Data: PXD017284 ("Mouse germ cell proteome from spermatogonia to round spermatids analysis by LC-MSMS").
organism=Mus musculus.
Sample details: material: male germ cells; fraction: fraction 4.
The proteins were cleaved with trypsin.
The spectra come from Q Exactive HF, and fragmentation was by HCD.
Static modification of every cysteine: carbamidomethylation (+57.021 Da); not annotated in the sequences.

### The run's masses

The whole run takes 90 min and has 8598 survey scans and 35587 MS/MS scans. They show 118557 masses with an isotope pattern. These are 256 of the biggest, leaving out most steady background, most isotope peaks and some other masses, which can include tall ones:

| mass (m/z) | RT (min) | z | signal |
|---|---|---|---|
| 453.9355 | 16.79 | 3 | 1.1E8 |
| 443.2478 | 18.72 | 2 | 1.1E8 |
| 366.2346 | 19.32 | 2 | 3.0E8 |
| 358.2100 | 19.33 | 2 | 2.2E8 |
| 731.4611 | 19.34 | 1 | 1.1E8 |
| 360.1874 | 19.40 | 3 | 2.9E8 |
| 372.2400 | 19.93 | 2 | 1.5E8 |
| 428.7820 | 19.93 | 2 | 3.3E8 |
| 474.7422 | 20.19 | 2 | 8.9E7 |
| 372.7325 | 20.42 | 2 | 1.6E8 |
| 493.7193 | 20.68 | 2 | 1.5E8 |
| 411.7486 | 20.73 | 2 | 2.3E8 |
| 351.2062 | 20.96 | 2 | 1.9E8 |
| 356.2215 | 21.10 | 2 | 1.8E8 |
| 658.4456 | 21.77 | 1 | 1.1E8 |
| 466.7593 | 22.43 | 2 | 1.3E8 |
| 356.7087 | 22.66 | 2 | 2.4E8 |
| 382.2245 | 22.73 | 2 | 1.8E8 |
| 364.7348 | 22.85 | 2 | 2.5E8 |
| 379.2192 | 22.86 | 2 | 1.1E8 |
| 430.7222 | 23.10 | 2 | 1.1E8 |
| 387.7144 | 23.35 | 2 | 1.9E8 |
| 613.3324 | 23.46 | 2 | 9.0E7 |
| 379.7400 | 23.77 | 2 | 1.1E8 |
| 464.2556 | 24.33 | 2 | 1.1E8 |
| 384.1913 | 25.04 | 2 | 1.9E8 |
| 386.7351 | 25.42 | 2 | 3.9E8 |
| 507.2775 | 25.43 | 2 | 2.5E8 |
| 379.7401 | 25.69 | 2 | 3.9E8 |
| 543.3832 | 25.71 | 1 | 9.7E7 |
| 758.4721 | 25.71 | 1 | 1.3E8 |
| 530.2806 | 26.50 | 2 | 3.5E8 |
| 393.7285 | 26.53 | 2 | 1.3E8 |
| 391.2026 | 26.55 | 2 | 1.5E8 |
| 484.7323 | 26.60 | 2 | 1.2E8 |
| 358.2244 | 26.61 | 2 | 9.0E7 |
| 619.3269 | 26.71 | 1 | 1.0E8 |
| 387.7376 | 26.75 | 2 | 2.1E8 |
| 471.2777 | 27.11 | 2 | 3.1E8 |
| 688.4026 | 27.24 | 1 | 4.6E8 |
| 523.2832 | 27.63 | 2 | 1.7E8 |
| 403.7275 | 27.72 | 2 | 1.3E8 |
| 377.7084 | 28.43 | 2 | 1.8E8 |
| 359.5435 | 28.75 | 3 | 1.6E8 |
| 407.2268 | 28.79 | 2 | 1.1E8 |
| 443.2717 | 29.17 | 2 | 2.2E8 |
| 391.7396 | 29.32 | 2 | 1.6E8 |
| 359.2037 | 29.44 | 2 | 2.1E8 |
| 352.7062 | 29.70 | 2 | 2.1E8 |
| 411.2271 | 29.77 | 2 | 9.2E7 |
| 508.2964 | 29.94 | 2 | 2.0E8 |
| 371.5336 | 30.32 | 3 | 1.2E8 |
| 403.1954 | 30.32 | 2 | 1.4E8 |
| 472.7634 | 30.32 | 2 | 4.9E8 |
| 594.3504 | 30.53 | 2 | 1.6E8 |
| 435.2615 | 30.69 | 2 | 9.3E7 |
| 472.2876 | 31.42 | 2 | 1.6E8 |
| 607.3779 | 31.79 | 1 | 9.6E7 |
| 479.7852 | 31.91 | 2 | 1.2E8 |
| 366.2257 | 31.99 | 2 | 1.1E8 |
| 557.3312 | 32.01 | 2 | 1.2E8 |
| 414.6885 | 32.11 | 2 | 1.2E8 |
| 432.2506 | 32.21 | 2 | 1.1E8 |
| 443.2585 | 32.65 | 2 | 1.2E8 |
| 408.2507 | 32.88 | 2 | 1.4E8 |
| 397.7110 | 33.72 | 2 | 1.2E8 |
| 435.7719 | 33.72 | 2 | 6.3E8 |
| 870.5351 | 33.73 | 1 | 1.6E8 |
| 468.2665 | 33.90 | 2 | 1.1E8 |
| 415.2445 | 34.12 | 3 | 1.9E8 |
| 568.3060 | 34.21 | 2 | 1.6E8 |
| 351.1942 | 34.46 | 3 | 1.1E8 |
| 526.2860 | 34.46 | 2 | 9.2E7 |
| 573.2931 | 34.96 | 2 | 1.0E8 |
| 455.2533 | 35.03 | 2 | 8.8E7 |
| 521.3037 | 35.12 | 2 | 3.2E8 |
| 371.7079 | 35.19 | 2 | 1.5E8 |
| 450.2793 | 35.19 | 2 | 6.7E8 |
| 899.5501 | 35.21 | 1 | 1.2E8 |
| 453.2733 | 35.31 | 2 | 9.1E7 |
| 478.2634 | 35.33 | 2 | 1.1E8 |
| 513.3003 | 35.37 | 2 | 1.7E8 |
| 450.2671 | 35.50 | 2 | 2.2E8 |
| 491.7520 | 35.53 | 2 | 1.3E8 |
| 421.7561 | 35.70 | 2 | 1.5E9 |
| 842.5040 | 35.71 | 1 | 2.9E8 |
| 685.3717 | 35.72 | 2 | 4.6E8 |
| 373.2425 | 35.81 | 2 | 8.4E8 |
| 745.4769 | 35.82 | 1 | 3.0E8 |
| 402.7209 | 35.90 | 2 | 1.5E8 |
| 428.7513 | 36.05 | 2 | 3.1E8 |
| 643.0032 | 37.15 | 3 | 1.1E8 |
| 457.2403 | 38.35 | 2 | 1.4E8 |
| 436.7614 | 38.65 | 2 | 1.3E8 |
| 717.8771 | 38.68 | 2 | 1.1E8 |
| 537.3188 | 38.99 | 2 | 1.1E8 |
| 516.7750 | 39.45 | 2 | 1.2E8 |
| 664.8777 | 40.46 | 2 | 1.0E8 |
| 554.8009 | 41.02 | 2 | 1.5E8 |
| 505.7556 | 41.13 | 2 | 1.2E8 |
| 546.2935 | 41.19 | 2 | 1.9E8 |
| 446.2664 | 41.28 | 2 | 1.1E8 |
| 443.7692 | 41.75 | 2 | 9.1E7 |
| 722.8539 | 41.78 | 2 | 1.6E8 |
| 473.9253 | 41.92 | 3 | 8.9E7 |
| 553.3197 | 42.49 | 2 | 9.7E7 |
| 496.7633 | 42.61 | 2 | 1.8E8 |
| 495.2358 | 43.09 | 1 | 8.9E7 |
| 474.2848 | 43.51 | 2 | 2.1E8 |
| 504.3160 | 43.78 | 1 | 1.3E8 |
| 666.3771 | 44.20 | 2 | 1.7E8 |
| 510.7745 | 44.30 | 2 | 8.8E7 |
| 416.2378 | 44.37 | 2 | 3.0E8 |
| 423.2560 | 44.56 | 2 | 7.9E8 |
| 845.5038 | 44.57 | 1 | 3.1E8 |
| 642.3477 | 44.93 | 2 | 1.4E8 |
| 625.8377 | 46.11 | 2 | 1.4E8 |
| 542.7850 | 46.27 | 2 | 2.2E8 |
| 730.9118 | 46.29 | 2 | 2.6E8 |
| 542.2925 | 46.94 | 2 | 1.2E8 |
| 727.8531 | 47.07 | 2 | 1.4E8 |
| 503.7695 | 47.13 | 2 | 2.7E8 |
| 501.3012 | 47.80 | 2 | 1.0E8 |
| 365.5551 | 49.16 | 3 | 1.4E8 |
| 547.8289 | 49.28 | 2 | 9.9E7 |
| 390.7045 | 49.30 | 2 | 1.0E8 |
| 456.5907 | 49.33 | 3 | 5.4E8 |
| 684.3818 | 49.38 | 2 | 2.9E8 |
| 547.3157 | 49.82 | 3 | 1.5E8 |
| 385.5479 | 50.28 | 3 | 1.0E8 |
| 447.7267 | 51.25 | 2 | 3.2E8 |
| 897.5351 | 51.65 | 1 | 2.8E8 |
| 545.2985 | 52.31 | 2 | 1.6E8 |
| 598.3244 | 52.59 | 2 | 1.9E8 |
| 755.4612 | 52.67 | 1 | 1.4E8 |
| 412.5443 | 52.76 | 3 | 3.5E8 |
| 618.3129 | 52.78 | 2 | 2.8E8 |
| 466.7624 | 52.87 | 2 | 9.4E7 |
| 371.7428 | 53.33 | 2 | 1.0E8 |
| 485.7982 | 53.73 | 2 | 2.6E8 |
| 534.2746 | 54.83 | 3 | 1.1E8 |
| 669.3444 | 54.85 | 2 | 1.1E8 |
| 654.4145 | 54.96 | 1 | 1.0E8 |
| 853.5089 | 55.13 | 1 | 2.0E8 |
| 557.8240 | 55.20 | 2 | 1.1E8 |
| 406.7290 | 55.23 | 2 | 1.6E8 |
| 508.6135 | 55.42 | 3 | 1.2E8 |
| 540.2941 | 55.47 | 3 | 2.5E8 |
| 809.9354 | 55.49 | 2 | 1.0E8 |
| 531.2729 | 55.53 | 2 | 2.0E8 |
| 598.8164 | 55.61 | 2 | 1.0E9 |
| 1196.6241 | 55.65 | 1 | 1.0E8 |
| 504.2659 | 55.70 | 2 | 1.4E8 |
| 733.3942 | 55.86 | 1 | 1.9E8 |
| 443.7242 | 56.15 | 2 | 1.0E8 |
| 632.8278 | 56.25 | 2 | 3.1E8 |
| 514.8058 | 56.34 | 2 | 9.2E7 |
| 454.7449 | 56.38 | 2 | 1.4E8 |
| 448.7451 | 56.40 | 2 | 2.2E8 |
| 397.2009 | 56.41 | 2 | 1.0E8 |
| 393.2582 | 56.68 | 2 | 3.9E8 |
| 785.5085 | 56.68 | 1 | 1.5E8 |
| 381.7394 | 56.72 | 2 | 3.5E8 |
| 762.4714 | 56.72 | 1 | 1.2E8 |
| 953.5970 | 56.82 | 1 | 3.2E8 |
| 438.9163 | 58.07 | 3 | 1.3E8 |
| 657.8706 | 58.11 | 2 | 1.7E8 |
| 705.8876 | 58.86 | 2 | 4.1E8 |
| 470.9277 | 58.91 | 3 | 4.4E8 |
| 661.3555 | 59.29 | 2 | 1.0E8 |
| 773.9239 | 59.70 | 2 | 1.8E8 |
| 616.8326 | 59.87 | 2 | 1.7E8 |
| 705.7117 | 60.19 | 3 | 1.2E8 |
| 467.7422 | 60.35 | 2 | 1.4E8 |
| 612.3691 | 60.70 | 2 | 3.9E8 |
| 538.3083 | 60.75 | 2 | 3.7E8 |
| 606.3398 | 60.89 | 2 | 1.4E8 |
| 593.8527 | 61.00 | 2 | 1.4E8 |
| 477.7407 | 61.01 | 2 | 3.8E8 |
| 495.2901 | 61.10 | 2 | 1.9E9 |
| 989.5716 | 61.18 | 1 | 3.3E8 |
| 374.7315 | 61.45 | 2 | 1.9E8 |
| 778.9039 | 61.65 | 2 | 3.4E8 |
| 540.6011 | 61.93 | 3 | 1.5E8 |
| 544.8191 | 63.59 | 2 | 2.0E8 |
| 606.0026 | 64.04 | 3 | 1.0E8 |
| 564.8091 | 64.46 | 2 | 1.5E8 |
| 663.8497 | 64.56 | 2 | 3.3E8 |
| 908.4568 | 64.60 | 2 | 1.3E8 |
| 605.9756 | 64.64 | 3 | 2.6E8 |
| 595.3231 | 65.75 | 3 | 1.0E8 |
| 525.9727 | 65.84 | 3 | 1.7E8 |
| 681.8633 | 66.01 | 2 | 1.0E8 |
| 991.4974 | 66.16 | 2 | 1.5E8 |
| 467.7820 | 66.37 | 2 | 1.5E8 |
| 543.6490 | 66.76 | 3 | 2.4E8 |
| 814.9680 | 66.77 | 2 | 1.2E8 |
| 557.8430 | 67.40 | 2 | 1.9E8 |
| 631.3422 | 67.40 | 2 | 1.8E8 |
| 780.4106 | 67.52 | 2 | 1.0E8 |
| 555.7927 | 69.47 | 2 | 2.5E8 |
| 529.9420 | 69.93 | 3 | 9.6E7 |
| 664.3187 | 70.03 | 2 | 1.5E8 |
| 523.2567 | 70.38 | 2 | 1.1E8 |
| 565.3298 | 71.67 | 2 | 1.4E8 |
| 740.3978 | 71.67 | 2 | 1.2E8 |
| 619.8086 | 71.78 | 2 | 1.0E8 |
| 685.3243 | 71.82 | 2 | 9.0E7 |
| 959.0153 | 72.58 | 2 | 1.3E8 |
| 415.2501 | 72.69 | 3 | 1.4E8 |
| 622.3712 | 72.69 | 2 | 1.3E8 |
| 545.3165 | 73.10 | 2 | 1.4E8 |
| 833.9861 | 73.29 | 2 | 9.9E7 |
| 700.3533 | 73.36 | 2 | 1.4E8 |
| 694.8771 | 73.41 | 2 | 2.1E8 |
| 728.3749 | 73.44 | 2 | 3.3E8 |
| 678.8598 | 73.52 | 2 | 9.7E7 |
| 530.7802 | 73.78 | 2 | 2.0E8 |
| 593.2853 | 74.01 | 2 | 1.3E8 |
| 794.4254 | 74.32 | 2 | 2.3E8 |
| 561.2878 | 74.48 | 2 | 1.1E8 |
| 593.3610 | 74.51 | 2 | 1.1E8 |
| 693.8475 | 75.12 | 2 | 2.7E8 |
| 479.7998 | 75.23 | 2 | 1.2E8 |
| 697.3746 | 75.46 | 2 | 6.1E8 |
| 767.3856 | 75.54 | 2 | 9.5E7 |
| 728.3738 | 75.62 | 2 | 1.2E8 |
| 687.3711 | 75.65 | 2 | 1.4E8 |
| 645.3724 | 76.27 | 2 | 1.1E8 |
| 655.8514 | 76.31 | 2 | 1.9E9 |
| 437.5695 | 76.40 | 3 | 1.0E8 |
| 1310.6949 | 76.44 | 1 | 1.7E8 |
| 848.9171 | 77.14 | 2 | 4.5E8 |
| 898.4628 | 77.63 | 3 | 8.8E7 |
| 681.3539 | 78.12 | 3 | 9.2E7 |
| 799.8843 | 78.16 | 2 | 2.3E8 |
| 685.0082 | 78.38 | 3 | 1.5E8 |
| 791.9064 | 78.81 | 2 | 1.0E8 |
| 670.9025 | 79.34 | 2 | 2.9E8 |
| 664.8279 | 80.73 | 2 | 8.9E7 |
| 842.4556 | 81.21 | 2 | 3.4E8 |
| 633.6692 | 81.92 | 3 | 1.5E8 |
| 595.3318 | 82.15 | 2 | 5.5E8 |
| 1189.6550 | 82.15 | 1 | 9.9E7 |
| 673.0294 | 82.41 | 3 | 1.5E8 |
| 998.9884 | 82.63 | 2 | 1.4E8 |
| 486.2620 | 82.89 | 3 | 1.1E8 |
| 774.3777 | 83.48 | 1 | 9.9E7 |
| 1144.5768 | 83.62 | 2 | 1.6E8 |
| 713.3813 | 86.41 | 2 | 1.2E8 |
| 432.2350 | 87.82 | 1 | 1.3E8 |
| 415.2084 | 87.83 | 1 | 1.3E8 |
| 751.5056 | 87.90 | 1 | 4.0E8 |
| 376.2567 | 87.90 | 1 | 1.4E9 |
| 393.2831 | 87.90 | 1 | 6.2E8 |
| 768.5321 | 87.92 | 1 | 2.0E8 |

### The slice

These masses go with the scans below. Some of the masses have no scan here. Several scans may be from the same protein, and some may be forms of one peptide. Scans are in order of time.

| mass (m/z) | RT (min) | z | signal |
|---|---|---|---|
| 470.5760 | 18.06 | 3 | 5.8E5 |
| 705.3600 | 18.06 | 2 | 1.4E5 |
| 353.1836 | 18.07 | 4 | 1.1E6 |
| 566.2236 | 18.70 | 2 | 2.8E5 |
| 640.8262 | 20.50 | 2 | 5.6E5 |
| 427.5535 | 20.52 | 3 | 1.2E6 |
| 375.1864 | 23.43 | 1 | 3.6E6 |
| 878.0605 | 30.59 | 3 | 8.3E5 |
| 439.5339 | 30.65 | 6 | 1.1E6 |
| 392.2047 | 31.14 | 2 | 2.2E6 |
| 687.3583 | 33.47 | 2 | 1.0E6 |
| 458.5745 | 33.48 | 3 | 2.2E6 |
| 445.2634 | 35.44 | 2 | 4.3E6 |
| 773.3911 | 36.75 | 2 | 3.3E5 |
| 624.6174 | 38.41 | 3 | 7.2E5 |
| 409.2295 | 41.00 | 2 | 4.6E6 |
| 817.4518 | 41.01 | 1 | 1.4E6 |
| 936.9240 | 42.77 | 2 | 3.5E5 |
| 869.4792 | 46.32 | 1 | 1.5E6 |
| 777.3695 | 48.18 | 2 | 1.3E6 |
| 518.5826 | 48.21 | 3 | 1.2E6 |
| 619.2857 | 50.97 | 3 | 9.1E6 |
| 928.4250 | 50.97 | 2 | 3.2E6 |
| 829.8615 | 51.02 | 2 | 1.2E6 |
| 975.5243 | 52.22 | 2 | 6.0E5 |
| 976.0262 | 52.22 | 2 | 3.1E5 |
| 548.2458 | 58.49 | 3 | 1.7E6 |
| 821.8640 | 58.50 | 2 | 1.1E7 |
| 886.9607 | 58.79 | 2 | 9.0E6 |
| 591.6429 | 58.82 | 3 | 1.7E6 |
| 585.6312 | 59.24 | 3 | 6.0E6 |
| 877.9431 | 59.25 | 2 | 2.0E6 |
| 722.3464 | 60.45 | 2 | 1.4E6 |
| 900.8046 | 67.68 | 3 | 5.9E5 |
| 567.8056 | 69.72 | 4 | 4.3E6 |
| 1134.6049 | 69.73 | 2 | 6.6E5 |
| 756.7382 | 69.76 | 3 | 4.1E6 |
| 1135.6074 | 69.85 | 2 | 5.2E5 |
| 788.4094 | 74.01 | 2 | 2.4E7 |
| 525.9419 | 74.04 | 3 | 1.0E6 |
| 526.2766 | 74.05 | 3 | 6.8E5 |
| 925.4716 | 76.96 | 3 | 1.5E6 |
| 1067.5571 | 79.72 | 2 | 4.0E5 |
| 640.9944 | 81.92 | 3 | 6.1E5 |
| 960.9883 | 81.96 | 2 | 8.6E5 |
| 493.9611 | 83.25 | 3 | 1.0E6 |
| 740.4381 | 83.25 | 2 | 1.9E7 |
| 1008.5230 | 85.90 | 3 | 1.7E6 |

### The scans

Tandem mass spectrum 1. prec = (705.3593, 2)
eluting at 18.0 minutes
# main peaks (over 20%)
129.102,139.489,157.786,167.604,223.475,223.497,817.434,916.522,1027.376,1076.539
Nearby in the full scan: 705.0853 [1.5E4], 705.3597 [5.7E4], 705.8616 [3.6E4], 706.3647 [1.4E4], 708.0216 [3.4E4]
Top candidate: VPHCVPISAHHR
Confidence: high, 90%
Source protein: Developmentally-regulated GTP-binding protein 1 (Drg1, P32233)
Assigned peaks:
  817.434 y7
  916.522 y8 +V
  1076.539 y9 +C

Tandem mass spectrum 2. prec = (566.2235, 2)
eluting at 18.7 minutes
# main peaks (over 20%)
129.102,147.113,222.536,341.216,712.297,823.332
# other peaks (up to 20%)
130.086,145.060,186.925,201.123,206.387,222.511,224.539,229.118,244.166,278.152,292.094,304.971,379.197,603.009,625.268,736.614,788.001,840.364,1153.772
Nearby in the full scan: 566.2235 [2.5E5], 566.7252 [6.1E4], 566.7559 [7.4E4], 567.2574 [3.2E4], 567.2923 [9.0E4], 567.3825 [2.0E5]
Top candidate: SGM[Oxidation]QSMDTMK
Confidence: very high, 99%
Source protein: N-acetylneuraminate-9-phosphate synthase (Nans, Q99J77)
Assigned peaks:
  147.113 y1 +K
  278.152 y2 +M
  379.197 y3 +T
  625.268 y5 +MD
  712.297 y6 +S
  840.364 y7 +Q
  145.060 b2 +SG
  292.094 b3 +M[Oxidation]
  129.102 y1-H2O
  130.086 y1-NH3
  823.332 y7-NH3

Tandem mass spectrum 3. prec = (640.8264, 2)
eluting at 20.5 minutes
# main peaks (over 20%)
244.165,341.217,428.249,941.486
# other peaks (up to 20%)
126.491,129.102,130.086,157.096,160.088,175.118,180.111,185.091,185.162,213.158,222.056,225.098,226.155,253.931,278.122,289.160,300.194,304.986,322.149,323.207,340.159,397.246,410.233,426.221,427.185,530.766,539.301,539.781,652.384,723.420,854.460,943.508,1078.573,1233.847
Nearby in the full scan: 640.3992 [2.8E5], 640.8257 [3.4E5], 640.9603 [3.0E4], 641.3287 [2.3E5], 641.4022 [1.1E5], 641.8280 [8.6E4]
Top candidate: TTHSMALIHNR
Confidence: very high, 99%
Source protein: DNA replication licensing factor MCM4 (Mcm4, P49717)
Assigned peaks:
  175.118 y1 +R
  289.160 y2 +N
  426.221 y3 +H
  539.301 y4 +I
  652.384 y5 +L
  723.420 y6 +A
  854.460 y7 +M
  941.486 y8 +S
  539.781 y9^2 +H
  340.159 b3 +TTH
  185.091 b2-H2O
  322.149 b3-H2O

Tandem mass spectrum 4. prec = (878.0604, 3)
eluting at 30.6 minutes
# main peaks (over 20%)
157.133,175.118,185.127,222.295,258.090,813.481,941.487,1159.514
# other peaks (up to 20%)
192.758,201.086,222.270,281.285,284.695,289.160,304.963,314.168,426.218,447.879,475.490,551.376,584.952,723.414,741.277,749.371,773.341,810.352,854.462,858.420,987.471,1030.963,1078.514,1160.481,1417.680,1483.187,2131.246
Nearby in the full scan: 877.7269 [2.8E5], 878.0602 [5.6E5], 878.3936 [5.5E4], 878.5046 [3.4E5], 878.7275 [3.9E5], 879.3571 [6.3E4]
Top candidate: IAEPCSCVHCHTTHSMALIHNR via the M+1 peak
Confidence: high, 90%
Source protein: DNA replication licensing factor MCM4 (Mcm4, P49717)
Assigned peaks:
  175.118 y1 +R
  289.160 y2 +N
  426.218 y3 +H
  723.414 y6 +ALI
  854.462 y7 +M
  941.487 y8 +S
  1030.963 y17^2
  1159.514 y19^2 +PC
  773.341 y19^3
  185.127 b2 +IA
  314.168 b3 +E
  157.133 a2
  201.086 internal AE
  258.090 internal PC
  741.277 internal PCSCVH

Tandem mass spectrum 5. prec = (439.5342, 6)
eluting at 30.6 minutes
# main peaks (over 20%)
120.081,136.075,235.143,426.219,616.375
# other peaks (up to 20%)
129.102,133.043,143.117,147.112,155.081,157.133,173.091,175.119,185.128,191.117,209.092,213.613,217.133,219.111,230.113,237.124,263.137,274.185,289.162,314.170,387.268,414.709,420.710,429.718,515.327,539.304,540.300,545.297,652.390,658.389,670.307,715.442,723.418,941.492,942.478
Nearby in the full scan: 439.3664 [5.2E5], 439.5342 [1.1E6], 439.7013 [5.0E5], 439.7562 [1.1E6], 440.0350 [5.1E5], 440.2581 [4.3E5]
Top candidate: IAEPCSCVHCHTTHSMALIHNR via the M+1 peak
Confidence: high, 90%
Source protein: DNA replication licensing factor MCM4 (Mcm4, P49717)
Assigned peaks:
  175.119 y1 +R
  289.162 y2 +N
  426.219 y3 +H
  213.613 y3^2
  539.304 y4 +I
  652.390 y5 +L
  723.418 y6 +A
  941.492 y8 +SM
  185.128 b2 +IA
  314.170 b3 +E
  157.133 a2
  133.043 immonium C(cam)

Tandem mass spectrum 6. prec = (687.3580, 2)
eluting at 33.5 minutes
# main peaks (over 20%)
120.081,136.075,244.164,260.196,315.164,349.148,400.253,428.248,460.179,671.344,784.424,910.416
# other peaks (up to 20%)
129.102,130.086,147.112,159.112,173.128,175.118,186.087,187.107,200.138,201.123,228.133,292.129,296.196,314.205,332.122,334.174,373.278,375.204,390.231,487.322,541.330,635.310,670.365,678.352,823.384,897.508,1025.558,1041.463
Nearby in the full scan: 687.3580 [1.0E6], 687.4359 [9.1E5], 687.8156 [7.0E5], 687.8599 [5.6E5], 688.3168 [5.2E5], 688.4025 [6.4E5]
Top candidate: QGYQLIGSHSGVK
Confidence: very high, 99%
Source protein: S-adenosyl-L-methionine-dependent tRNA 4-demethylwyosine synthase TYW1 (Tyw1, Q8BJM7)
Assigned peaks:
  147.112 y1 +K
  390.231 y4 +SGV
  671.344 y7 +GSH
  784.424 y8 +I
  897.508 y9 +L
  1025.558 y10 +Q
  186.087 b2 +QG
  349.148 b3 +Y
  129.102 y1-H2O
  130.086 y1-NH3
  332.122 b3-NH3
  460.179 b4-NH3
  678.352 parent-H2O^2
  136.075 immonium Y
Apparently also in the isolation window: SVFMSSTSASGTGR, charge 2, m/z 687.81; its peaks: y1 175.118, b2 187.107, b3 334.174, y7 635.310, y9 823.384, y10 910.416, y11 1041.463

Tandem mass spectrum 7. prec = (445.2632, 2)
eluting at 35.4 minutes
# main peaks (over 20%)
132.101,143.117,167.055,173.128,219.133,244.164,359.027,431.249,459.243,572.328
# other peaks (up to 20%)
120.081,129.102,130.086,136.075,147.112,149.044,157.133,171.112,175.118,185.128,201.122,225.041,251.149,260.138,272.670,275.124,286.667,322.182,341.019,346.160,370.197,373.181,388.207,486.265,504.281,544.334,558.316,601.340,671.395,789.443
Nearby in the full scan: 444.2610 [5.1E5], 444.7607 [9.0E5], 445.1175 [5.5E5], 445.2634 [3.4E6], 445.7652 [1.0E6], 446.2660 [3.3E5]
Top candidate: LAHHLVSL
Confidence: high, 95%
Source protein: DNA replication licensing factor MCM4 (Mcm4, P49717)
Assigned peaks:
  132.101 y1 +L
  219.133 y2 +S
  185.128 b2 +LA
  322.182 b3 +H
  459.243 b4 +H
  572.328 b5 +L
  286.667 b5^2
  671.395 b6 +V
  201.122 y2-H2O
  157.133 a2
  431.249 a4
  544.334 a5
  346.160 internal AHH
  388.207 internal HHL

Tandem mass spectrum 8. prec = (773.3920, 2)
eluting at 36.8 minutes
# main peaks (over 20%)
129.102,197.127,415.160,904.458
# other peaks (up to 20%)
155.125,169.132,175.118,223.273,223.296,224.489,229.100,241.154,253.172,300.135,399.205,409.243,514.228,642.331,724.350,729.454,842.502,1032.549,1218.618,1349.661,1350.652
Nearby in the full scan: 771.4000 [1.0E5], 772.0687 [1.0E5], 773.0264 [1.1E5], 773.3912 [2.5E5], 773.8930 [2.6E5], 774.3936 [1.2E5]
Top candidate: VPMADKPGNTVNFR
Confidence: high, 90%
Source protein: Eukaryotic translation initiation factor 4 gamma 3 (Eif4g3, Q80XI3)
Assigned peaks:
  175.118 y1 +R
  904.458 y8
  1032.549 y9 +K
  1218.618 y11 +AD
  1349.661 y12 +M
  197.127 b2 +VP
  399.205 b4 +MA
  514.228 b5 +D
  642.331 b6 +K
  169.132 a2
  229.100 internal PM
  300.135 internal PMA
  415.160 internal PMAD

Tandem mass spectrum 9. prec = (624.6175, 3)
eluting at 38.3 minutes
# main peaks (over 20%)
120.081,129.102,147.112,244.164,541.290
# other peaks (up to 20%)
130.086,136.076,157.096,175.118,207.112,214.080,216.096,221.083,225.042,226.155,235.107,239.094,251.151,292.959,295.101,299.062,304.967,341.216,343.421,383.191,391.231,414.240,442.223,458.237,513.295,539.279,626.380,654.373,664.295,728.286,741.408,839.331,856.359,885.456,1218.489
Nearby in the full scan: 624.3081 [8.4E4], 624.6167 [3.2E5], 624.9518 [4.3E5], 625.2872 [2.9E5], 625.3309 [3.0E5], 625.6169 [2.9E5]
Top candidate: GRPMVISSGMQSM[Oxidation]DTMK
Confidence: moderate, 70%
Other candidates: GRPMVISSGMQSMDTM[Oxidation]K (very low, 30%)
Localization is not certain.
Source protein: N-acetylneuraminate-9-phosphate synthase (Nans, Q99J77)
Assigned peaks, assuming the first:
  147.112 y1 +K
  728.286 y6
  856.359 y7 +Q
  1218.489 y11
  442.223 b4
  541.290 b5 +V
  654.373 b6 +I
  741.408 b7 +S
  885.456 b9 +SG
  129.102 y1-H2O
  130.086 y1-NH3
  664.295 y6-CH4SO
  839.331 y7-NH3
  513.295 a5
  626.380 a6

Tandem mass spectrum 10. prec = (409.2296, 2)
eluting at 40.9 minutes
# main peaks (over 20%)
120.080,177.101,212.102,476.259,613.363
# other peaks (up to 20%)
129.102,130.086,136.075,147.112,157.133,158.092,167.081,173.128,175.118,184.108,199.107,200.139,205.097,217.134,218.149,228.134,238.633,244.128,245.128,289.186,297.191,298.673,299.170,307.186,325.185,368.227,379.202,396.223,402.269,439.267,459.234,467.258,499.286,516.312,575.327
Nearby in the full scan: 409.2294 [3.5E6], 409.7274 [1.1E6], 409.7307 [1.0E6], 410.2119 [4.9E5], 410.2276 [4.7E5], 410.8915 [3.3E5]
Top candidate: GFPNIAAK
Confidence: very high, 99%
Source protein: Far upstream element (FUSE) binding protein 3 (Fubp3, Q3TIX6)
Assigned peaks:
  147.112 y1 +K
  218.149 y2 +A
  289.186 y3 +A
  402.269 y4 +I
  516.312 y5 +N
  613.363 y6 +P
  307.186 y6^2
  205.097 b2 +GF
  129.102 y1-H2O
  130.086 y1-NH3
  200.139 y2-H2O
  499.286 y5-NH3
  298.673 y6-NH3^2
  177.101 a2
  184.108 internal PN-CO
  212.102 internal PN
  217.134 internal FP-CO
  228.134 internal NI
  245.128 internal FP
  299.170 internal NIA
  325.185 internal PNI
  396.223 internal PNIA
  467.258 internal PNIAA
  120.080 immonium F

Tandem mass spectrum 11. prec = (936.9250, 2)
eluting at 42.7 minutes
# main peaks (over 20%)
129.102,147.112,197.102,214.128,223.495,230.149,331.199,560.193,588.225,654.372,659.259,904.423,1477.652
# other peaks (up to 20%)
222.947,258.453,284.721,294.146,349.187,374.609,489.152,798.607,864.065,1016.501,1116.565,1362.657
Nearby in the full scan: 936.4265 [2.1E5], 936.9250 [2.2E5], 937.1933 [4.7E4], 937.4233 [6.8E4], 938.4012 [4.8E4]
Top candidate: GRPMVISSGMQSMDTM[Oxidation]K via the M+1 peak
Confidence: high, 90%
Source protein: N-acetylneuraminate-9-phosphate synthase (Nans, Q99J77)
Assigned peaks:
  147.112 y1 +K
  294.146 y2 +M[Oxidation]
  214.128 b2 +GR
  654.372 b6
  1016.501 b10
  1477.652 b14
  129.102 y1-H2O
  230.149 y2-CH4SO
  197.102 b2-NH3
  904.423 parent-CH4SO^2

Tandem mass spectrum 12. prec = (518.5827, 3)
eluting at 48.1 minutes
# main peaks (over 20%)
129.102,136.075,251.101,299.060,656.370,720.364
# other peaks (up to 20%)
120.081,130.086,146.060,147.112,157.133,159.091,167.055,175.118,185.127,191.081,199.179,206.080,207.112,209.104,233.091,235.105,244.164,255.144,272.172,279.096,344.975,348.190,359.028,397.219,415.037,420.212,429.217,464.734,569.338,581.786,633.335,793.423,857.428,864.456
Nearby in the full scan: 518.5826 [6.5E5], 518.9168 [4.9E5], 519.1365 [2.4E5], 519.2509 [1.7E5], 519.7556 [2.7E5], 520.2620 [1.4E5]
Top candidate: DYIAYAHSTIM[Oxidation]PR
Confidence: very high, 99%
Source protein: DNA replication licensing factor MCM4 (Mcm4, P49717)
Assigned peaks:
  175.118 y1 +R
  272.172 y2 +P
  633.335 y5 +TIM[Oxidation]
  720.364 y6 +S
  857.428 y7 +H
  429.217 y7^2
  464.734 y8^2 +A
  581.786 y10^2 +AY
  279.096 b2 +DY
  255.144 y2-NH3
  569.338 y5-CH4SO
  656.370 y6-CH4SO
  793.423 y7-CH4SO
  397.219 y7-CH4SO^2
  420.212 y7-H2O^2
  251.101 a2
  157.133 internal IA-CO
  185.127 internal IA
  207.112 internal AY-CO
  209.104 internal AH
  235.105 internal AY
  348.190 internal YIA
  136.075 immonium Y

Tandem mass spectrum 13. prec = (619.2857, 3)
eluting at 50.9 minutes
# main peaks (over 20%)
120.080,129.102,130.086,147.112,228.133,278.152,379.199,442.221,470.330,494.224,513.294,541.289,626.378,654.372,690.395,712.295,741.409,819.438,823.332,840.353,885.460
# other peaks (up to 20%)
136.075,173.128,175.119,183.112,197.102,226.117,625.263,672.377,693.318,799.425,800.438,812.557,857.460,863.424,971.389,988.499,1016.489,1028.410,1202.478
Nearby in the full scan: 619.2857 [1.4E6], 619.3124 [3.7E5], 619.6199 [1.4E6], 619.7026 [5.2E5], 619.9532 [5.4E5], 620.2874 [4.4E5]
Relative to scan 2, this peptide measures about 724.40 Da heavier. Shared peaks include scan 2's y1, y2, y3, y5, y6 and y7. Shifted by that mass: that scan's b3 to 1016.489 (b10 here).
Top candidate: GRPMVISSGMQSMDTMK
Confidence: very high, 99%
Source protein: N-acetylneuraminate-9-phosphate synthase (Nans, Q99J77)
Assigned peaks:
  147.112 y1 +K
  278.152 y2 +M
  379.199 y3 +T
  494.224 y4 +D
  625.263 y5 +M
  712.295 y6 +S
  840.353 y7 +Q
  971.389 y8 +M
  1028.410 y9 +G
  1202.478 y11 +SS
  442.221 b4
  541.289 b5 +V
  654.372 b6 +I
  741.409 b7 +S
  885.460 b9 +SG
  1016.489 b10 +M
  129.102 y1-H2O
  130.086 y1-NH3
  823.332 y7-NH3
  197.102 b2-NH3
  513.294 a5
  626.378 a6
  857.460 a9
  988.499 a10

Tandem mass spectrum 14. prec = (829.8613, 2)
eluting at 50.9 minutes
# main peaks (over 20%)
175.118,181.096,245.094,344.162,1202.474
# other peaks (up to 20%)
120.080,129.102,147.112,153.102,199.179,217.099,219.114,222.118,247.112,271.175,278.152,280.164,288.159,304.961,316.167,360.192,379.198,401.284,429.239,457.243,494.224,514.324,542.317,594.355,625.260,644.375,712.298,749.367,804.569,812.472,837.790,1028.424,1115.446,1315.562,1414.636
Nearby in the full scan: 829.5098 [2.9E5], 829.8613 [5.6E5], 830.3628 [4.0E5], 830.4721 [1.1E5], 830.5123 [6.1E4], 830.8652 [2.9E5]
Relative to scan 2, the neutral mass is about 527.28 Da heavier. Shared peaks include scan 2's y1, y2, y3, y5 and y6.
Top candidate: PM[Oxidation]VISSGMQSMDTMK
Confidence: high, 95%
Other candidates: P[Oxidation]MVISSGMQSMDTMK (very low, 5%)
Localization is not certain.
Source protein: N-acetylneuraminate-9-phosphate synthase (Nans, Q99J77)
Assigned peaks, assuming the first:
  147.112 y1 +K
  278.152 y2 +M
  379.198 y3 +T
  494.224 y4 +D
  625.260 y5 +M
  712.298 y6 +S
  1028.424 y9 +GMQ
  1115.446 y10 +S
  1202.474 y11 +S
  1315.562 y12 +I
  1414.636 y13 +V
  245.094 b2 +PM[Oxidation]
  344.162 b3 +V
  457.243 b4 +I
  129.102 y1-H2O
  181.096 b2-CH4SO
  280.164 b3-CH4SO
  217.099 a2
  316.167 a3
  360.192 internal M[Oxidation]VI

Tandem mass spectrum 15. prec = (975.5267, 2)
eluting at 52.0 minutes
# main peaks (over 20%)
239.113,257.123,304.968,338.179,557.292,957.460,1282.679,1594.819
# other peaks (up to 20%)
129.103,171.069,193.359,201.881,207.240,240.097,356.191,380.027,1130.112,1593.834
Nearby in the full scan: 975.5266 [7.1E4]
Top candidate: QQVPITPVSQWKPESPK via the M+1 peak
Confidence: high, 90%
Source protein: Caprin-2 (Caprin2, Q05A80)
Assigned peaks:
  557.292 y5
  1282.679 y11
  1593.834 y14 +PIT
  257.123 b2 +QQ
  356.191 b3 +V
  129.103 y1-H2O
  239.113 b2-H2O
  240.097 b2-NH3
  338.179 b3-H2O

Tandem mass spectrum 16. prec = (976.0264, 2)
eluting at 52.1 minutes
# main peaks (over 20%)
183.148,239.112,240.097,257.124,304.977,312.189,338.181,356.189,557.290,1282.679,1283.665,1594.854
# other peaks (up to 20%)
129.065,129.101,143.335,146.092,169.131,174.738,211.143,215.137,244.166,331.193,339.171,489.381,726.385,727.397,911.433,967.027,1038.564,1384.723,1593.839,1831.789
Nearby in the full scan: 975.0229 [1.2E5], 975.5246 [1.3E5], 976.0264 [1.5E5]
Top candidate: QQVPITPVSQWKPESPK via the M+2 peak
Confidence: high, 85%
Other candidates: QQVPITPVSQ[Deamidated]WKPESPK via the M+1 peak (very low, 5%)
The 1 Da shift has two readings: isotope or deamidation.
Source protein: Caprin-2 (Caprin2, Q05A80)
Assigned peaks, assuming the first:
  244.166 y2 +PK
  331.193 y3 +S
  557.290 y5 +PE
  1282.679 y11
  1593.839 y14 +PIT
  257.124 b2 +QQ
  356.189 b3 +V
  129.101 y1-H2O
  239.112 b2-H2O
  240.097 b2-NH3
  338.181 b3-H2O
  339.171 b3-NH3
  183.148 internal PI-CO
  211.143 internal PI
  215.137 internal IT
  312.189 internal PIT
  726.385 internal PVSQWK
  1594.854 y14 13C

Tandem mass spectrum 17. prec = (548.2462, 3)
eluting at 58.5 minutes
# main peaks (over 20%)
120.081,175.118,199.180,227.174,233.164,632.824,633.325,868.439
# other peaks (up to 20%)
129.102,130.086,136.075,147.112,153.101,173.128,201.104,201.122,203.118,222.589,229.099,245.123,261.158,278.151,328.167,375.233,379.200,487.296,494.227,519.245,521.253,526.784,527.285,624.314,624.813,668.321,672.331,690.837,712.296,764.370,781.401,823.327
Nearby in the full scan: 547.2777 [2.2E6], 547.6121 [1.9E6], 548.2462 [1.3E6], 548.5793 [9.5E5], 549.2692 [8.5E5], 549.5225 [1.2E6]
Compared with scan 14, the neutral mass is about 15.99 Da lighter. The peaks in common include that scan's y1, y2, y3, y4 and y6. Moved by the same mass: scan 14's b2 to 229.099, b3 to 328.167.
Top candidate: PMVISSGMQSMDTMK
Confidence: very high, 99%
Source protein: N-acetylneuraminate-9-phosphate synthase (Nans, Q99J77)
Assigned peaks:
  147.112 y1 +K
  278.151 y2 +M
  379.200 y3 +T
  494.227 y4 +D
  712.296 y6 +SM
  229.099 b2 +PM
  328.167 b3 +V
  672.331 b7
  129.102 y1-H2O
  130.086 y1-NH3
  823.327 y7-NH3
  201.104 a2

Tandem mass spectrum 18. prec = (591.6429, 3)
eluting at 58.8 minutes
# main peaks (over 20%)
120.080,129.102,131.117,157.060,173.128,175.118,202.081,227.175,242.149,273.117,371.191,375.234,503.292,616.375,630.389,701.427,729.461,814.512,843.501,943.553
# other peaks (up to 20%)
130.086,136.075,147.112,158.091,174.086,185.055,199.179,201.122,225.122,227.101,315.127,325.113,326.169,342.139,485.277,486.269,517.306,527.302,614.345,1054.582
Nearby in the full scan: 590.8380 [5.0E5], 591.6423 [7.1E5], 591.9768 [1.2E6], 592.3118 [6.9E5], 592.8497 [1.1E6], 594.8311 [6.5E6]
Top candidate: SNASLTNNQNLIQSLR
Confidence: very high, 99%
Source protein: Nucleoprotein TPR (Tpr, F6ZDS4)
Assigned peaks:
  175.118 y1 +R
  375.234 y3 +SL
  503.292 y4 +Q
  616.375 y5 +I
  729.461 y6 +L
  843.501 y7 +N
  202.081 b2 +SN
  273.117 b3 +A
  158.091 y1-NH3
  485.277 y4-H2O
  486.269 y4-NH3
  185.055 b2-NH3
  342.139 b4-H2O
  174.086 a2
  173.128 internal SL-CO
  199.179 internal LI-CO
  201.122 internal SL
  227.175 internal LI
  242.149 internal IQ

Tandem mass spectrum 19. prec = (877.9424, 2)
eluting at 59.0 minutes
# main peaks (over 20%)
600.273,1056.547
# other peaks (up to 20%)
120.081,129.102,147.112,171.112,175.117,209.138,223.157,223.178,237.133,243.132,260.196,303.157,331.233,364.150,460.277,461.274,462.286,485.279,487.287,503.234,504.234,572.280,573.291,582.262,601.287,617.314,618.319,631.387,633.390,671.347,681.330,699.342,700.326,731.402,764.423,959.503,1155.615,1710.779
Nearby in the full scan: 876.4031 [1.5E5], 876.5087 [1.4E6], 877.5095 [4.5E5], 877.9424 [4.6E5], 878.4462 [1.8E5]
Top candidate: ESFVHVPPSMLASTPR
Confidence: high, 90%
Source protein: Predicted gene 4779 (Gm4779, A0A1B0GR91)
Assigned peaks:
  175.117 y1 +R
  959.503 y9
  1056.547 y10 +P
  1155.615 y11 +V
  364.150 b3 +ESF
  600.273 b5 +VH
  699.342 b6 +V
  582.262 b5-H2O
  681.330 b6-H2O
  572.280 a5
  671.347 a6
  209.138 internal VH-CO
  237.133 internal VH
  120.081 immonium F

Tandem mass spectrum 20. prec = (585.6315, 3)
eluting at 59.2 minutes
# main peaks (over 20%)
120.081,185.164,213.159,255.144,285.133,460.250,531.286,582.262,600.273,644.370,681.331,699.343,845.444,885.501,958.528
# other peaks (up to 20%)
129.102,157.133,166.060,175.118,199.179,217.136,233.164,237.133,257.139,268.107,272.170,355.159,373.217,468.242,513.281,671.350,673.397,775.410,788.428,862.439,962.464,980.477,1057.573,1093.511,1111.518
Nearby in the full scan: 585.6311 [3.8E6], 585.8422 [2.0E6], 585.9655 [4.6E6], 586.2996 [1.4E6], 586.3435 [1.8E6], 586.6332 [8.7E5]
The same neutral mass as scan 19, at another charge and at about the same time. The peaks in common include scan 19's b5, b6 and y1.
Top candidate: ESFVHVPPSMLASTPR
Confidence: very high, 99%
Source protein: Predicted gene 4779 (Gm4779, A0A1B0GR91)
Assigned peaks:
  175.118 y1 +R
  272.170 y2 +P
  373.217 y3 +T
  460.250 y4 +S
  531.286 y5 +A
  644.370 y6 +L
  775.410 y7 +M
  862.439 y8 +S
  600.273 b5
  699.343 b6 +V
  980.477 b9 +PPS
  1111.518 b10 +M
  255.144 y2-NH3
  257.139 y5-H2O^2
  582.262 b5-H2O
  681.331 b6-H2O
  962.464 b9-H2O
  1093.511 b10-H2O
  671.350 a6
  237.133 internal VH
  120.081 immonium F

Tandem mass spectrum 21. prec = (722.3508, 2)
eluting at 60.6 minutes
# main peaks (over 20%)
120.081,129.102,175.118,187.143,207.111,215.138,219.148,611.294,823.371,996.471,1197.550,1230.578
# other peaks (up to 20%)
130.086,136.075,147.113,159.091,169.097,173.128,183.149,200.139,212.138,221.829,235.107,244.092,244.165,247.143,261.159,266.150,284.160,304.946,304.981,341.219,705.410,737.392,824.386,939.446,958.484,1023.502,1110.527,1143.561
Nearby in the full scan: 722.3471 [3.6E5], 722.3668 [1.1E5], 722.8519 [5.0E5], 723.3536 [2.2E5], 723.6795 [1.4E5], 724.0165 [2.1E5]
Top candidate: no confident match

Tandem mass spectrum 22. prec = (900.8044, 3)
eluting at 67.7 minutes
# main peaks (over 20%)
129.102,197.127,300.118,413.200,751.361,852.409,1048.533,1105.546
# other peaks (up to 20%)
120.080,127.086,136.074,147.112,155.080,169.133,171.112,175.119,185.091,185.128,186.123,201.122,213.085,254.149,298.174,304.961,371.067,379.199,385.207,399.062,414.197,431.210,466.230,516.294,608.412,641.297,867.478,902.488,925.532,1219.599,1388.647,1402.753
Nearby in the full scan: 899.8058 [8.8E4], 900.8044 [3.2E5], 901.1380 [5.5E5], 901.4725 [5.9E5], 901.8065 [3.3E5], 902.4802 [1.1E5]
Top candidate: ETSLLGKPVLGLSDANGPVTPSTSTMK
Confidence: high, 90%
Source protein: E3 ubiquitin-protein ligase RAD18 (Rad18, Q9QXK2)
Assigned peaks:
  147.112 y1 +K
  379.199 y3 +TM
  466.230 y4 +S
  751.361 y7 +PST
  852.409 y8 +T
  1048.533 y10 +PV
  1105.546 y11 +G
  1219.599 y12 +N
  431.210 b4
  925.532 b9
  129.102 y1-H2O
  213.085 b2-H2O
  300.118 b3-H2O
  413.200 b4-H2O
  127.086 internal GP-CO
  155.080 internal GP
  169.133 internal PV-CO
  171.112 internal LG
  185.091 internal PS
  186.123 internal GK
  197.127 internal PV
  201.122 internal SL
  254.149 internal GPV
  298.174 internal PVT
  385.207 internal VTPS

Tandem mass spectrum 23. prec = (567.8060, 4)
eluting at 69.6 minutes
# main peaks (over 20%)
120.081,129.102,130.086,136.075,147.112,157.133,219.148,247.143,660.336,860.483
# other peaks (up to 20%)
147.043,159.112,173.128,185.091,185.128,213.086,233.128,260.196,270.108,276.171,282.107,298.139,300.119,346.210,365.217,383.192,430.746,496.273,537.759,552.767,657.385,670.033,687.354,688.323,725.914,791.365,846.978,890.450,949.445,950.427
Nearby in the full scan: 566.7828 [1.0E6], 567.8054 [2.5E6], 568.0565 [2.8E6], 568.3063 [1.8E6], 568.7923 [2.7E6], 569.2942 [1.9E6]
Top candidate: YPDSILEHQIQVRPFNALK
Confidence: high, 90%
Source protein: DNA replication licensing factor MCM4 (Mcm4, P49717)
Assigned peaks:
  147.112 y1 +K
  260.196 y2 +L
  657.385 y11^2
  725.914 y12^2 +H
  846.978 y14^2 +LE
  670.033 y17^3 +DSI
  129.102 y1-H2O
  130.086 y1-NH3
  233.128 a2
  282.107 internal PDS-H2O
  300.119 internal PDS
  120.081 immonium F
  136.075 immonium Y

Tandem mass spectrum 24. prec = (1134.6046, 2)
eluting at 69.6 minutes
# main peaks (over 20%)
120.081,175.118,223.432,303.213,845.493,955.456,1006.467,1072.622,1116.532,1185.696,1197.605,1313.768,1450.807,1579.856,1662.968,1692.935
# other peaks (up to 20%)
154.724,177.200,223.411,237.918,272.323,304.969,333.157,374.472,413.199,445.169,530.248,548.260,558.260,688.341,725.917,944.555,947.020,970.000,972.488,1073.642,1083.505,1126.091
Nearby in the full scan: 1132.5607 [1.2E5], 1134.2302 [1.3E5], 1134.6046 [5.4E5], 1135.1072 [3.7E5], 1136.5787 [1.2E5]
Top candidate: YPDSILEHQIQVRPFNALK
Confidence: very high, 99%
Source protein: DNA replication licensing factor MCM4 (Mcm4, P49717)
Assigned peaks:
  845.493 y7
  944.555 y8 +V
  1072.622 y9 +Q
  1185.696 y10 +I
  1313.768 y11 +Q
  1450.807 y12 +H
  725.917 y12^2
  1579.856 y13 +E
  1692.935 y14 +L
  947.020 y16^2 +SI
  955.456 b8
  1083.505 b9 +Q
  445.169 b4-H2O
  558.260 b5-H2O
  1126.091 parent-NH3^2
  413.199 internal PDSI
  120.081 immonium F

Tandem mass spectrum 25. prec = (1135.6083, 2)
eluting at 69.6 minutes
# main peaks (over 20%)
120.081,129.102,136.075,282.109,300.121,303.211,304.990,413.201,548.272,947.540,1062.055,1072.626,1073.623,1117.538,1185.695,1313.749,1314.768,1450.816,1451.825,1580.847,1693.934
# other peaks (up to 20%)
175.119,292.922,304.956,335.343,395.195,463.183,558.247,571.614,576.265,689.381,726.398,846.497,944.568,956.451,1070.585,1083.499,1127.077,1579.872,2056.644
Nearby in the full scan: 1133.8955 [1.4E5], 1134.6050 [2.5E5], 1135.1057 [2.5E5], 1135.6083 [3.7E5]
Top candidate: YPDSILEHQIQVRPFNALK via the M+2 peak
Confidence: moderate, 75%
Other candidates: YPDSILEHQ[Deamidated]IQVRPFNALK via the M+1 peak (very low, 10%)
The 1 Da shift has two readings: isotope or deamidation.
Source protein: DNA replication licensing factor MCM4 (Mcm4, P49717)
Assigned peaks, assuming the first:
  944.568 y8
  1072.626 y9 +Q
  1185.695 y10 +I
  1313.749 y11 +Q
  1450.816 y12 +H
  1579.872 y13 +E
  463.183 b4
  576.265 b5 +I
  1083.499 b9
  129.102 y1-H2O
  558.247 b5-H2O
  548.272 a5
  282.109 internal PDS-H2O
  300.121 internal PDS
  413.201 internal PDSI
  120.081 immonium F
  136.075 immonium Y
  1073.623 y9 13C
  1451.825 y12 13C

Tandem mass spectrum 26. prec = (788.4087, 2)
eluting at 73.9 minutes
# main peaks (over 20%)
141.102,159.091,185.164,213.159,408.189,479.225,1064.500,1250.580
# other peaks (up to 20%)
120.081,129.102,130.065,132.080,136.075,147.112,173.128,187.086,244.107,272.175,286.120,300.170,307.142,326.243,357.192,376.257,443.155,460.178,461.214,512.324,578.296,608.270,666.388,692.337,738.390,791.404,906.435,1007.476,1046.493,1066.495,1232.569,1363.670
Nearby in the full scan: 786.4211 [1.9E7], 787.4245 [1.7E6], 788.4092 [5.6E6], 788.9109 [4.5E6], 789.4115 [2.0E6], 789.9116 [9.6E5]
Top candidate: LVIWGTDVNVATCK
Confidence: very high, 99%
Source protein: DNA replication licensing factor MCM4 (Mcm4, P49717)
Assigned peaks:
  147.112 y1 +K
  307.142 y2 +C
  408.189 y3 +T
  479.225 y4 +A
  578.296 y5 +V
  692.337 y6 +N
  791.404 y7 +V
  906.435 y8 +D
  1007.476 y9 +T
  1064.500 y10 +G
  1250.580 y11 +W
  1363.670 y12 +I
  213.159 b2 +LV
  326.243 b3 +I
  512.324 b4 +W
  129.102 y1-H2O
  461.214 y4-H2O
  1046.493 y10-H2O
  1232.569 y11-H2O
  185.164 a2
  244.107 internal WG
  272.175 internal IW-CO
  300.170 internal IW
  357.192 internal IWG
  460.178 internal WGTD
  159.091 immonium W

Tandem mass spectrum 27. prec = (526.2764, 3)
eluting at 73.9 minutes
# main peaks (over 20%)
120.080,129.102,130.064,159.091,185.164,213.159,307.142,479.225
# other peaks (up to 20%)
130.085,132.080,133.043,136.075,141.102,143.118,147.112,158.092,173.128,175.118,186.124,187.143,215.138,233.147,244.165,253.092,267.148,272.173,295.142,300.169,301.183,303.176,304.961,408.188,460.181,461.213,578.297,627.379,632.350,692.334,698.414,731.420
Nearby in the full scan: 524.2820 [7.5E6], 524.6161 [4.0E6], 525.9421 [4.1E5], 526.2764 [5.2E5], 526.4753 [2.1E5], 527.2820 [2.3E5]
Top candidate: LVIWGTDVNVATCK via the M+1 peak
Confidence: very high, 99%
Source protein: DNA replication licensing factor MCM4 (Mcm4, P49717)
Assigned peaks:
  147.112 y1 +K
  307.142 y2 +C
  408.188 y3 +T
  479.225 y4 +A
  578.297 y5 +V
  692.334 y6 +N
  213.159 b2 +LV
  129.102 y1-H2O
  130.085 y1-NH3
  461.213 y4-H2O
  185.164 a2
  460.181 internal WGTD
  133.043 immonium C(cam)
  159.091 immonium W

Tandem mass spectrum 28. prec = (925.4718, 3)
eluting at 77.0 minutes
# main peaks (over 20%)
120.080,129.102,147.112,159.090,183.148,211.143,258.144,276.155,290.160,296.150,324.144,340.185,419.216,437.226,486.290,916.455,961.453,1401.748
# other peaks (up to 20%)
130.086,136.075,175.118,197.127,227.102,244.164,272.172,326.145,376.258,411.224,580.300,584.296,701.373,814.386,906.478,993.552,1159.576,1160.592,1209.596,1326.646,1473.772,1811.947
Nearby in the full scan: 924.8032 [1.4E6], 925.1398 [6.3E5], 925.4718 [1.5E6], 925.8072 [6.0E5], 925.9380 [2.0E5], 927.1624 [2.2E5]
Top candidate: HWLFTEFPELAPSHSHLTGVPLEK via the M+2 peak
Confidence: high, 90%
Source protein: tRNA N(3)-cytidine methyltransferase METTL2 (Mettl2, Q8BMK1)
Assigned peaks:
  147.112 y1 +K
  276.155 y2 +E
  486.290 y4 +PL
  1401.748 y13
  701.373 y13^2
  1811.947 y17
  906.478 y17^2
  324.144 b2 +HW
  437.226 b3 +L
  584.296 b4 +F
  814.386 b6 +TE
  961.453 b7 +F
  129.102 y1-H2O
  130.086 y1-NH3
  258.144 y2-H2O
  1159.576 y21-H2O^2
  419.216 b3-H2O
  296.150 a2
  183.148 internal PL-CO
  197.127 internal VP
  211.143 internal PL
  227.102 internal PE
  340.185 internal PEL
  411.224 internal PELA
  120.080 immonium F
  159.090 immonium W

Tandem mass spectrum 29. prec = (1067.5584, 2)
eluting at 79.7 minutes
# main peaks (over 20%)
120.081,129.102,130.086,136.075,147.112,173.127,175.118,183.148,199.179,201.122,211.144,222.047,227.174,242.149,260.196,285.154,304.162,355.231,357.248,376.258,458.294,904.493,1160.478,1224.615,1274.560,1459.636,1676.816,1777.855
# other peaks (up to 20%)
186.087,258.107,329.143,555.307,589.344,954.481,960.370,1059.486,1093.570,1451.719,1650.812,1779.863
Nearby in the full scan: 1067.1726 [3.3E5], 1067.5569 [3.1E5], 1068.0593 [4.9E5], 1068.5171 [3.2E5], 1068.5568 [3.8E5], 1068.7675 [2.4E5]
Top candidate: ILQEAQNLMALTNVDTPLK, carrying a sodium ion in place of a proton (+21.982 Da) at an undetermined site
Confidence: high, 90%
Source protein: Cell division cycle 5-like protein (Cdc5l, Q6A068)
Assigned peaks:
  147.112 y1 +K
  260.196 y2 +L
  357.248 y3 +P
  458.294 y4 +T
  1093.570 y10
  1224.615 y11 +M
  1451.719 y13 +NL
  1650.812 y15 +AQ
  1779.863 y16 +E
  954.481 y17^2 +Q
  227.174 b2 +IL
  355.231 b3 +Q
  555.307 b5 +EA
  1676.816 b15
  1777.855 b16 +T
  129.102 y1-H2O
  130.086 y1-NH3
  199.179 a2
  183.148 internal PL-CO
  211.144 internal PL
  242.149 internal LQ
  258.107 internal QE
  329.143 internal QEA

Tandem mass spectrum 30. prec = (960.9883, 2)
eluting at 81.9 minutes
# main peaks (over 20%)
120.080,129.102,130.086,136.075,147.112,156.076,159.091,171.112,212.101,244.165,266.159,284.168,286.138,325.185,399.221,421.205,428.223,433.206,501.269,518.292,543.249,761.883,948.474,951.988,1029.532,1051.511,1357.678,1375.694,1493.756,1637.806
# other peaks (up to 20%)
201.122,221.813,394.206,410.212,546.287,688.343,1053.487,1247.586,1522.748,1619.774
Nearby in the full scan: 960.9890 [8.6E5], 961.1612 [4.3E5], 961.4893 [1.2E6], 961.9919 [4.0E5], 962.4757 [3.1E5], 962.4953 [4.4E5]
Top candidate: LGLDFPNLPYLIDGSHK with a sodium ion in place of a proton (+21.982 Da); the site is not settled
Confidence: low, 40%
Source protein: Glutathione S-transferase Mu 2 (Gstm2, P15626) (or a close relative), if the peptide is right
Assigned peaks:
  147.112 y1 +K
  284.168 y2 +H
  428.223 y4 +GS
  1051.511 y9
  1375.694 y12 +PNL
  688.343 y12^2
  1522.748 y13 +F
  761.883 y13^2
  171.112 b2 +LG
  399.221 b4 +LD
  546.287 b5 +F
  1493.756 b13
  1637.806 b15 +GS
  129.102 y1-H2O
  130.086 y1-NH3
  266.159 y2-H2O
  410.212 y4-H2O
  1357.678 y12-H2O
  1619.774 y14-H2O
  518.292 a5
  951.988 parent-H2O^2
  212.101 internal PN
  286.138 internal GLD
  325.185 internal PNL
  421.205 internal LID[Cation:Na]G
  433.206 internal GLDF
  120.080 immonium F
  136.075 immonium Y

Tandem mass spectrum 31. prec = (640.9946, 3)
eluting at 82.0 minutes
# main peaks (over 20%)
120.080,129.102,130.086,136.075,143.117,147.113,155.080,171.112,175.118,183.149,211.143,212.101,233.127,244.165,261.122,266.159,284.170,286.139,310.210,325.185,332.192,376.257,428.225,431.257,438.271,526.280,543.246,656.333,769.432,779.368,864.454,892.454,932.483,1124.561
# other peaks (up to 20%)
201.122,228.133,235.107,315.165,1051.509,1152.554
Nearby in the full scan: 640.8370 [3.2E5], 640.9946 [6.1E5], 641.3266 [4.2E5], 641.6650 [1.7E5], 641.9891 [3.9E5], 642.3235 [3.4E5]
Top candidate: LGLDFPNLPYLIDGSHK with a sodium ion in place of a proton (+21.982 Da) (unlocalised)
Confidence: high, 90%
Source protein: Glutathione S-transferase Mu 2 (Gstm2, P15626) (or a close relative)
Assigned peaks:
  147.113 y1 +K
  284.170 y2 +H
  428.225 y4 +GS
  543.246 y5 +D
  656.333 y6 +I
  932.483 y8 +YL
  171.112 b2 +LG
  779.368 b7
  892.454 b8 +L
  1152.554 b10 +PY
  129.102 y1-H2O
  130.086 y1-NH3
  266.159 y2-H2O
  143.117 a2
  864.454 a8
  183.149 internal LP-CO
  211.143 internal LP
  212.101 internal PN
  228.133 internal NL
  233.127 internal PY-CO
  261.122 internal PY
  286.139 internal IDG
  325.185 internal PNL
  120.080 immonium F
  136.075 immonium Y

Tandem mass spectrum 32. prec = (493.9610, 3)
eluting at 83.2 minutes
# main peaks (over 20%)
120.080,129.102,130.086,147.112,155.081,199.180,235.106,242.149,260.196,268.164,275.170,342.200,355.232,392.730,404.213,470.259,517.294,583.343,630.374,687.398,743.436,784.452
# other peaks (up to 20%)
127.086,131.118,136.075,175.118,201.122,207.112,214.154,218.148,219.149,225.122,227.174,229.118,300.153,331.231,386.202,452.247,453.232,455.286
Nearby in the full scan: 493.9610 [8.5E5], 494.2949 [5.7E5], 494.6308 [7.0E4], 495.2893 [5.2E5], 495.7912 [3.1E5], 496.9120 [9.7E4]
Top candidate: IQLLDLPGIIEGAK
Confidence: very high, 99%
Source protein: Developmentally-regulated GTP-binding protein 1 (Drg1, P32233)
Assigned peaks:
  147.112 y1 +K
  218.148 y2 +A
  275.170 y3 +G
  404.213 y4 +E
  517.294 y5 +I
  630.374 y6 +I
  687.398 y7 +G
  784.452 y8 +P
  392.730 y8^2
  242.149 b2 +IQ
  355.232 b3 +L
  583.343 b5 +LD
  129.102 y1-H2O
  130.086 y1-NH3
  201.122 y2-NH3
  386.202 y4-H2O
  225.122 b2-NH3
  214.154 a2
  127.086 internal PG-CO
  155.081 internal PG
  199.180 internal LL-CO
  227.174 internal LL
  229.118 internal LD
  268.164 internal LPG
  300.153 internal IEG
  342.200 internal LLD
  455.286 internal LLDL
  470.259 internal QLLD

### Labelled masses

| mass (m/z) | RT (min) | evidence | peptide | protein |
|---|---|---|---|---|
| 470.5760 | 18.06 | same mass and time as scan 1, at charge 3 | VPHCVPISAHHR | Drg1 |
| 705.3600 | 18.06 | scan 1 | VPHCVPISAHHR | Drg1 |
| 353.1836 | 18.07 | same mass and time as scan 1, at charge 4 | VPHCVPISAHHR | Drg1 |
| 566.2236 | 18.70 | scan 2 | SGM[Oxidation]QSMDTMK | Nans |
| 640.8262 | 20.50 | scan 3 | TTHSMALIHNR | Mcm4 |
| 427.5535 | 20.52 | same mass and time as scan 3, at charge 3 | TTHSMALIHNR | Mcm4 |
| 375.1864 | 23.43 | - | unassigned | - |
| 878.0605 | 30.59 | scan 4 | IAEPCSCVHCHTTHSMALIHNR via the M+1 peak | Mcm4 |
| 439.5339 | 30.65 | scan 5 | IAEPCSCVHCHTTHSMALIHNR via the M+1 peak | Mcm4 |
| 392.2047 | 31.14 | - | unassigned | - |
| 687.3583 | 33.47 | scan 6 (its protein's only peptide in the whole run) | QGYQLIGSHSGVK | Tyw1 (rests on one peptide) |
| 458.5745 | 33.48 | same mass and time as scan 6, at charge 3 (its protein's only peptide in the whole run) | QGYQLIGSHSGVK | Tyw1 (rests on one peptide) |
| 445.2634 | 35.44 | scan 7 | LAHHLVSL | Mcm4 |
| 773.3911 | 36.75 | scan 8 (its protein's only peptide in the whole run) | VPMADKPGNTVNFR | Eif4g3 (rests on one peptide) |
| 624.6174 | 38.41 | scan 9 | GRPMVISSGMQSM[Oxidation]DTMK (site uncertain) | Nans |
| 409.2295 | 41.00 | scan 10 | GFPNIAAK | Fubp3 |
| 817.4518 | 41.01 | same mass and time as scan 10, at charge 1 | GFPNIAAK | Fubp3 |
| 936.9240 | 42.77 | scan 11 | GRPMVISSGMQSMDTM[Oxidation]K via the M+1 peak | Nans |
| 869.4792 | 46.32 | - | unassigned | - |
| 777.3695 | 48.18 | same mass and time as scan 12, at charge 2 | DYIAYAHSTIM[Oxidation]PR | Mcm4 |
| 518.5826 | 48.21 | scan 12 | DYIAYAHSTIM[Oxidation]PR | Mcm4 |
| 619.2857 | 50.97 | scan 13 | GRPMVISSGMQSMDTMK | Nans |
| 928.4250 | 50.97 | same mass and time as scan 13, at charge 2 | GRPMVISSGMQSMDTMK | Nans |
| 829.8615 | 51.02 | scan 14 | PM[Oxidation]VISSGMQSMDTMK (site uncertain) | Nans |
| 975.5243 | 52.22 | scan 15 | QQVPITPVSQWKPESPK via the M+1 peak | Caprin2 |
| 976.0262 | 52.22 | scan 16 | QQVPITPVSQWKPESPK via the M+2 peak | Caprin2 |
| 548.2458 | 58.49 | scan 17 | PMVISSGMQSMDTMK | Nans |
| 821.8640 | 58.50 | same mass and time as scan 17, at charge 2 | PMVISSGMQSMDTMK | Nans |
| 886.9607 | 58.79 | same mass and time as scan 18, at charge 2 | SNASLTNNQNLIQSLR | Tpr |
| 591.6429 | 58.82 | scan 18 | SNASLTNNQNLIQSLR | Tpr |
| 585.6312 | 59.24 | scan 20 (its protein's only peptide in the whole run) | ESFVHVPPSMLASTPR | Predicted gene 4779 (A0A1B0GR91) (rests on one peptide) |
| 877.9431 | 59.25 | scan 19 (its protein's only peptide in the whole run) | ESFVHVPPSMLASTPR | Predicted gene 4779 (A0A1B0GR91) (rests on one peptide) |
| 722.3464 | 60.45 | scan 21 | unassigned | - |
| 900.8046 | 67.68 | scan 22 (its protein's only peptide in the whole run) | ETSLLGKPVLGLSDANGPVTPSTSTMK | Rad18 (rests on one peptide) |
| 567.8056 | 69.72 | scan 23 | YPDSILEHQIQVRPFNALK | Mcm4 |
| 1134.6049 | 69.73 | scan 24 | YPDSILEHQIQVRPFNALK | Mcm4 |
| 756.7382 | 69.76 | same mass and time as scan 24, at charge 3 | YPDSILEHQIQVRPFNALK | Mcm4 |
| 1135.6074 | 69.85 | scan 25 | YPDSILEHQIQVRPFNALK via the M+2 peak (uncertain) | Mcm4 |
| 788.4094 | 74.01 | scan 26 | LVIWGTDVNVATCK | Mcm4 |
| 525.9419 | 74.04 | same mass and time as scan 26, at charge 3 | LVIWGTDVNVATCK | Mcm4 |
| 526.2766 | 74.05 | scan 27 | LVIWGTDVNVATCK via the M+1 peak | Mcm4 |
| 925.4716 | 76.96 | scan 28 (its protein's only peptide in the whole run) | HWLFTEFPELAPSHSHLTGVPLEK via the M+2 peak | Mettl2 (rests on one peptide) |
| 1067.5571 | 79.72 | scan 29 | ILQEAQNLMALTNVDTPLK, carrying a sodium ion in place of a proton (+21.982 Da) at an undetermined site | Cdc5l |
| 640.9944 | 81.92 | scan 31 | LGLDFPNLPYLIDGSHK plus a sodium ion in place of a proton (+21.982 Da), site not determined | Gstm2 (or a close relative) |
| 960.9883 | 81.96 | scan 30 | LGLDFPNLPYLIDGSHK + a sodium ion in place of a proton (+21.982 Da) (site open) (only a guess) | Gstm2 (or a close relative), if the peptide is right |
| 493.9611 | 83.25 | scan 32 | IQLLDLPGIIEGAK | Drg1 |
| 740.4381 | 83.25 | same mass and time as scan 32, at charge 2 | IQLLDLPGIIEGAK | Drg1 |
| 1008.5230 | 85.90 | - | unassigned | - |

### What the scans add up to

- Scans 1 and 32: 2 peptides of Developmentally-regulated GTP-binding protein 1 (Drg1, P32233). These scans cover residues 113-126 and 264-275 of its 367 residues.
- Scans 2, 9, 11, 13, 14 and 17: 3 peptides of N-acetylneuraminate-9-phosphate synthase (Nans, Q99J77). These scans cover residues 150-166 of its 359 residues.
- Scans 3, 4, 5, 7, 12, 23, 24, 25, 26 and 27: 6 peptides of DNA replication licensing factor MCM4 (Mcm4, P49717). These scans cover residues 149-162, 248-266, 321-342, 661-668 and 688-700 of its 862 residues.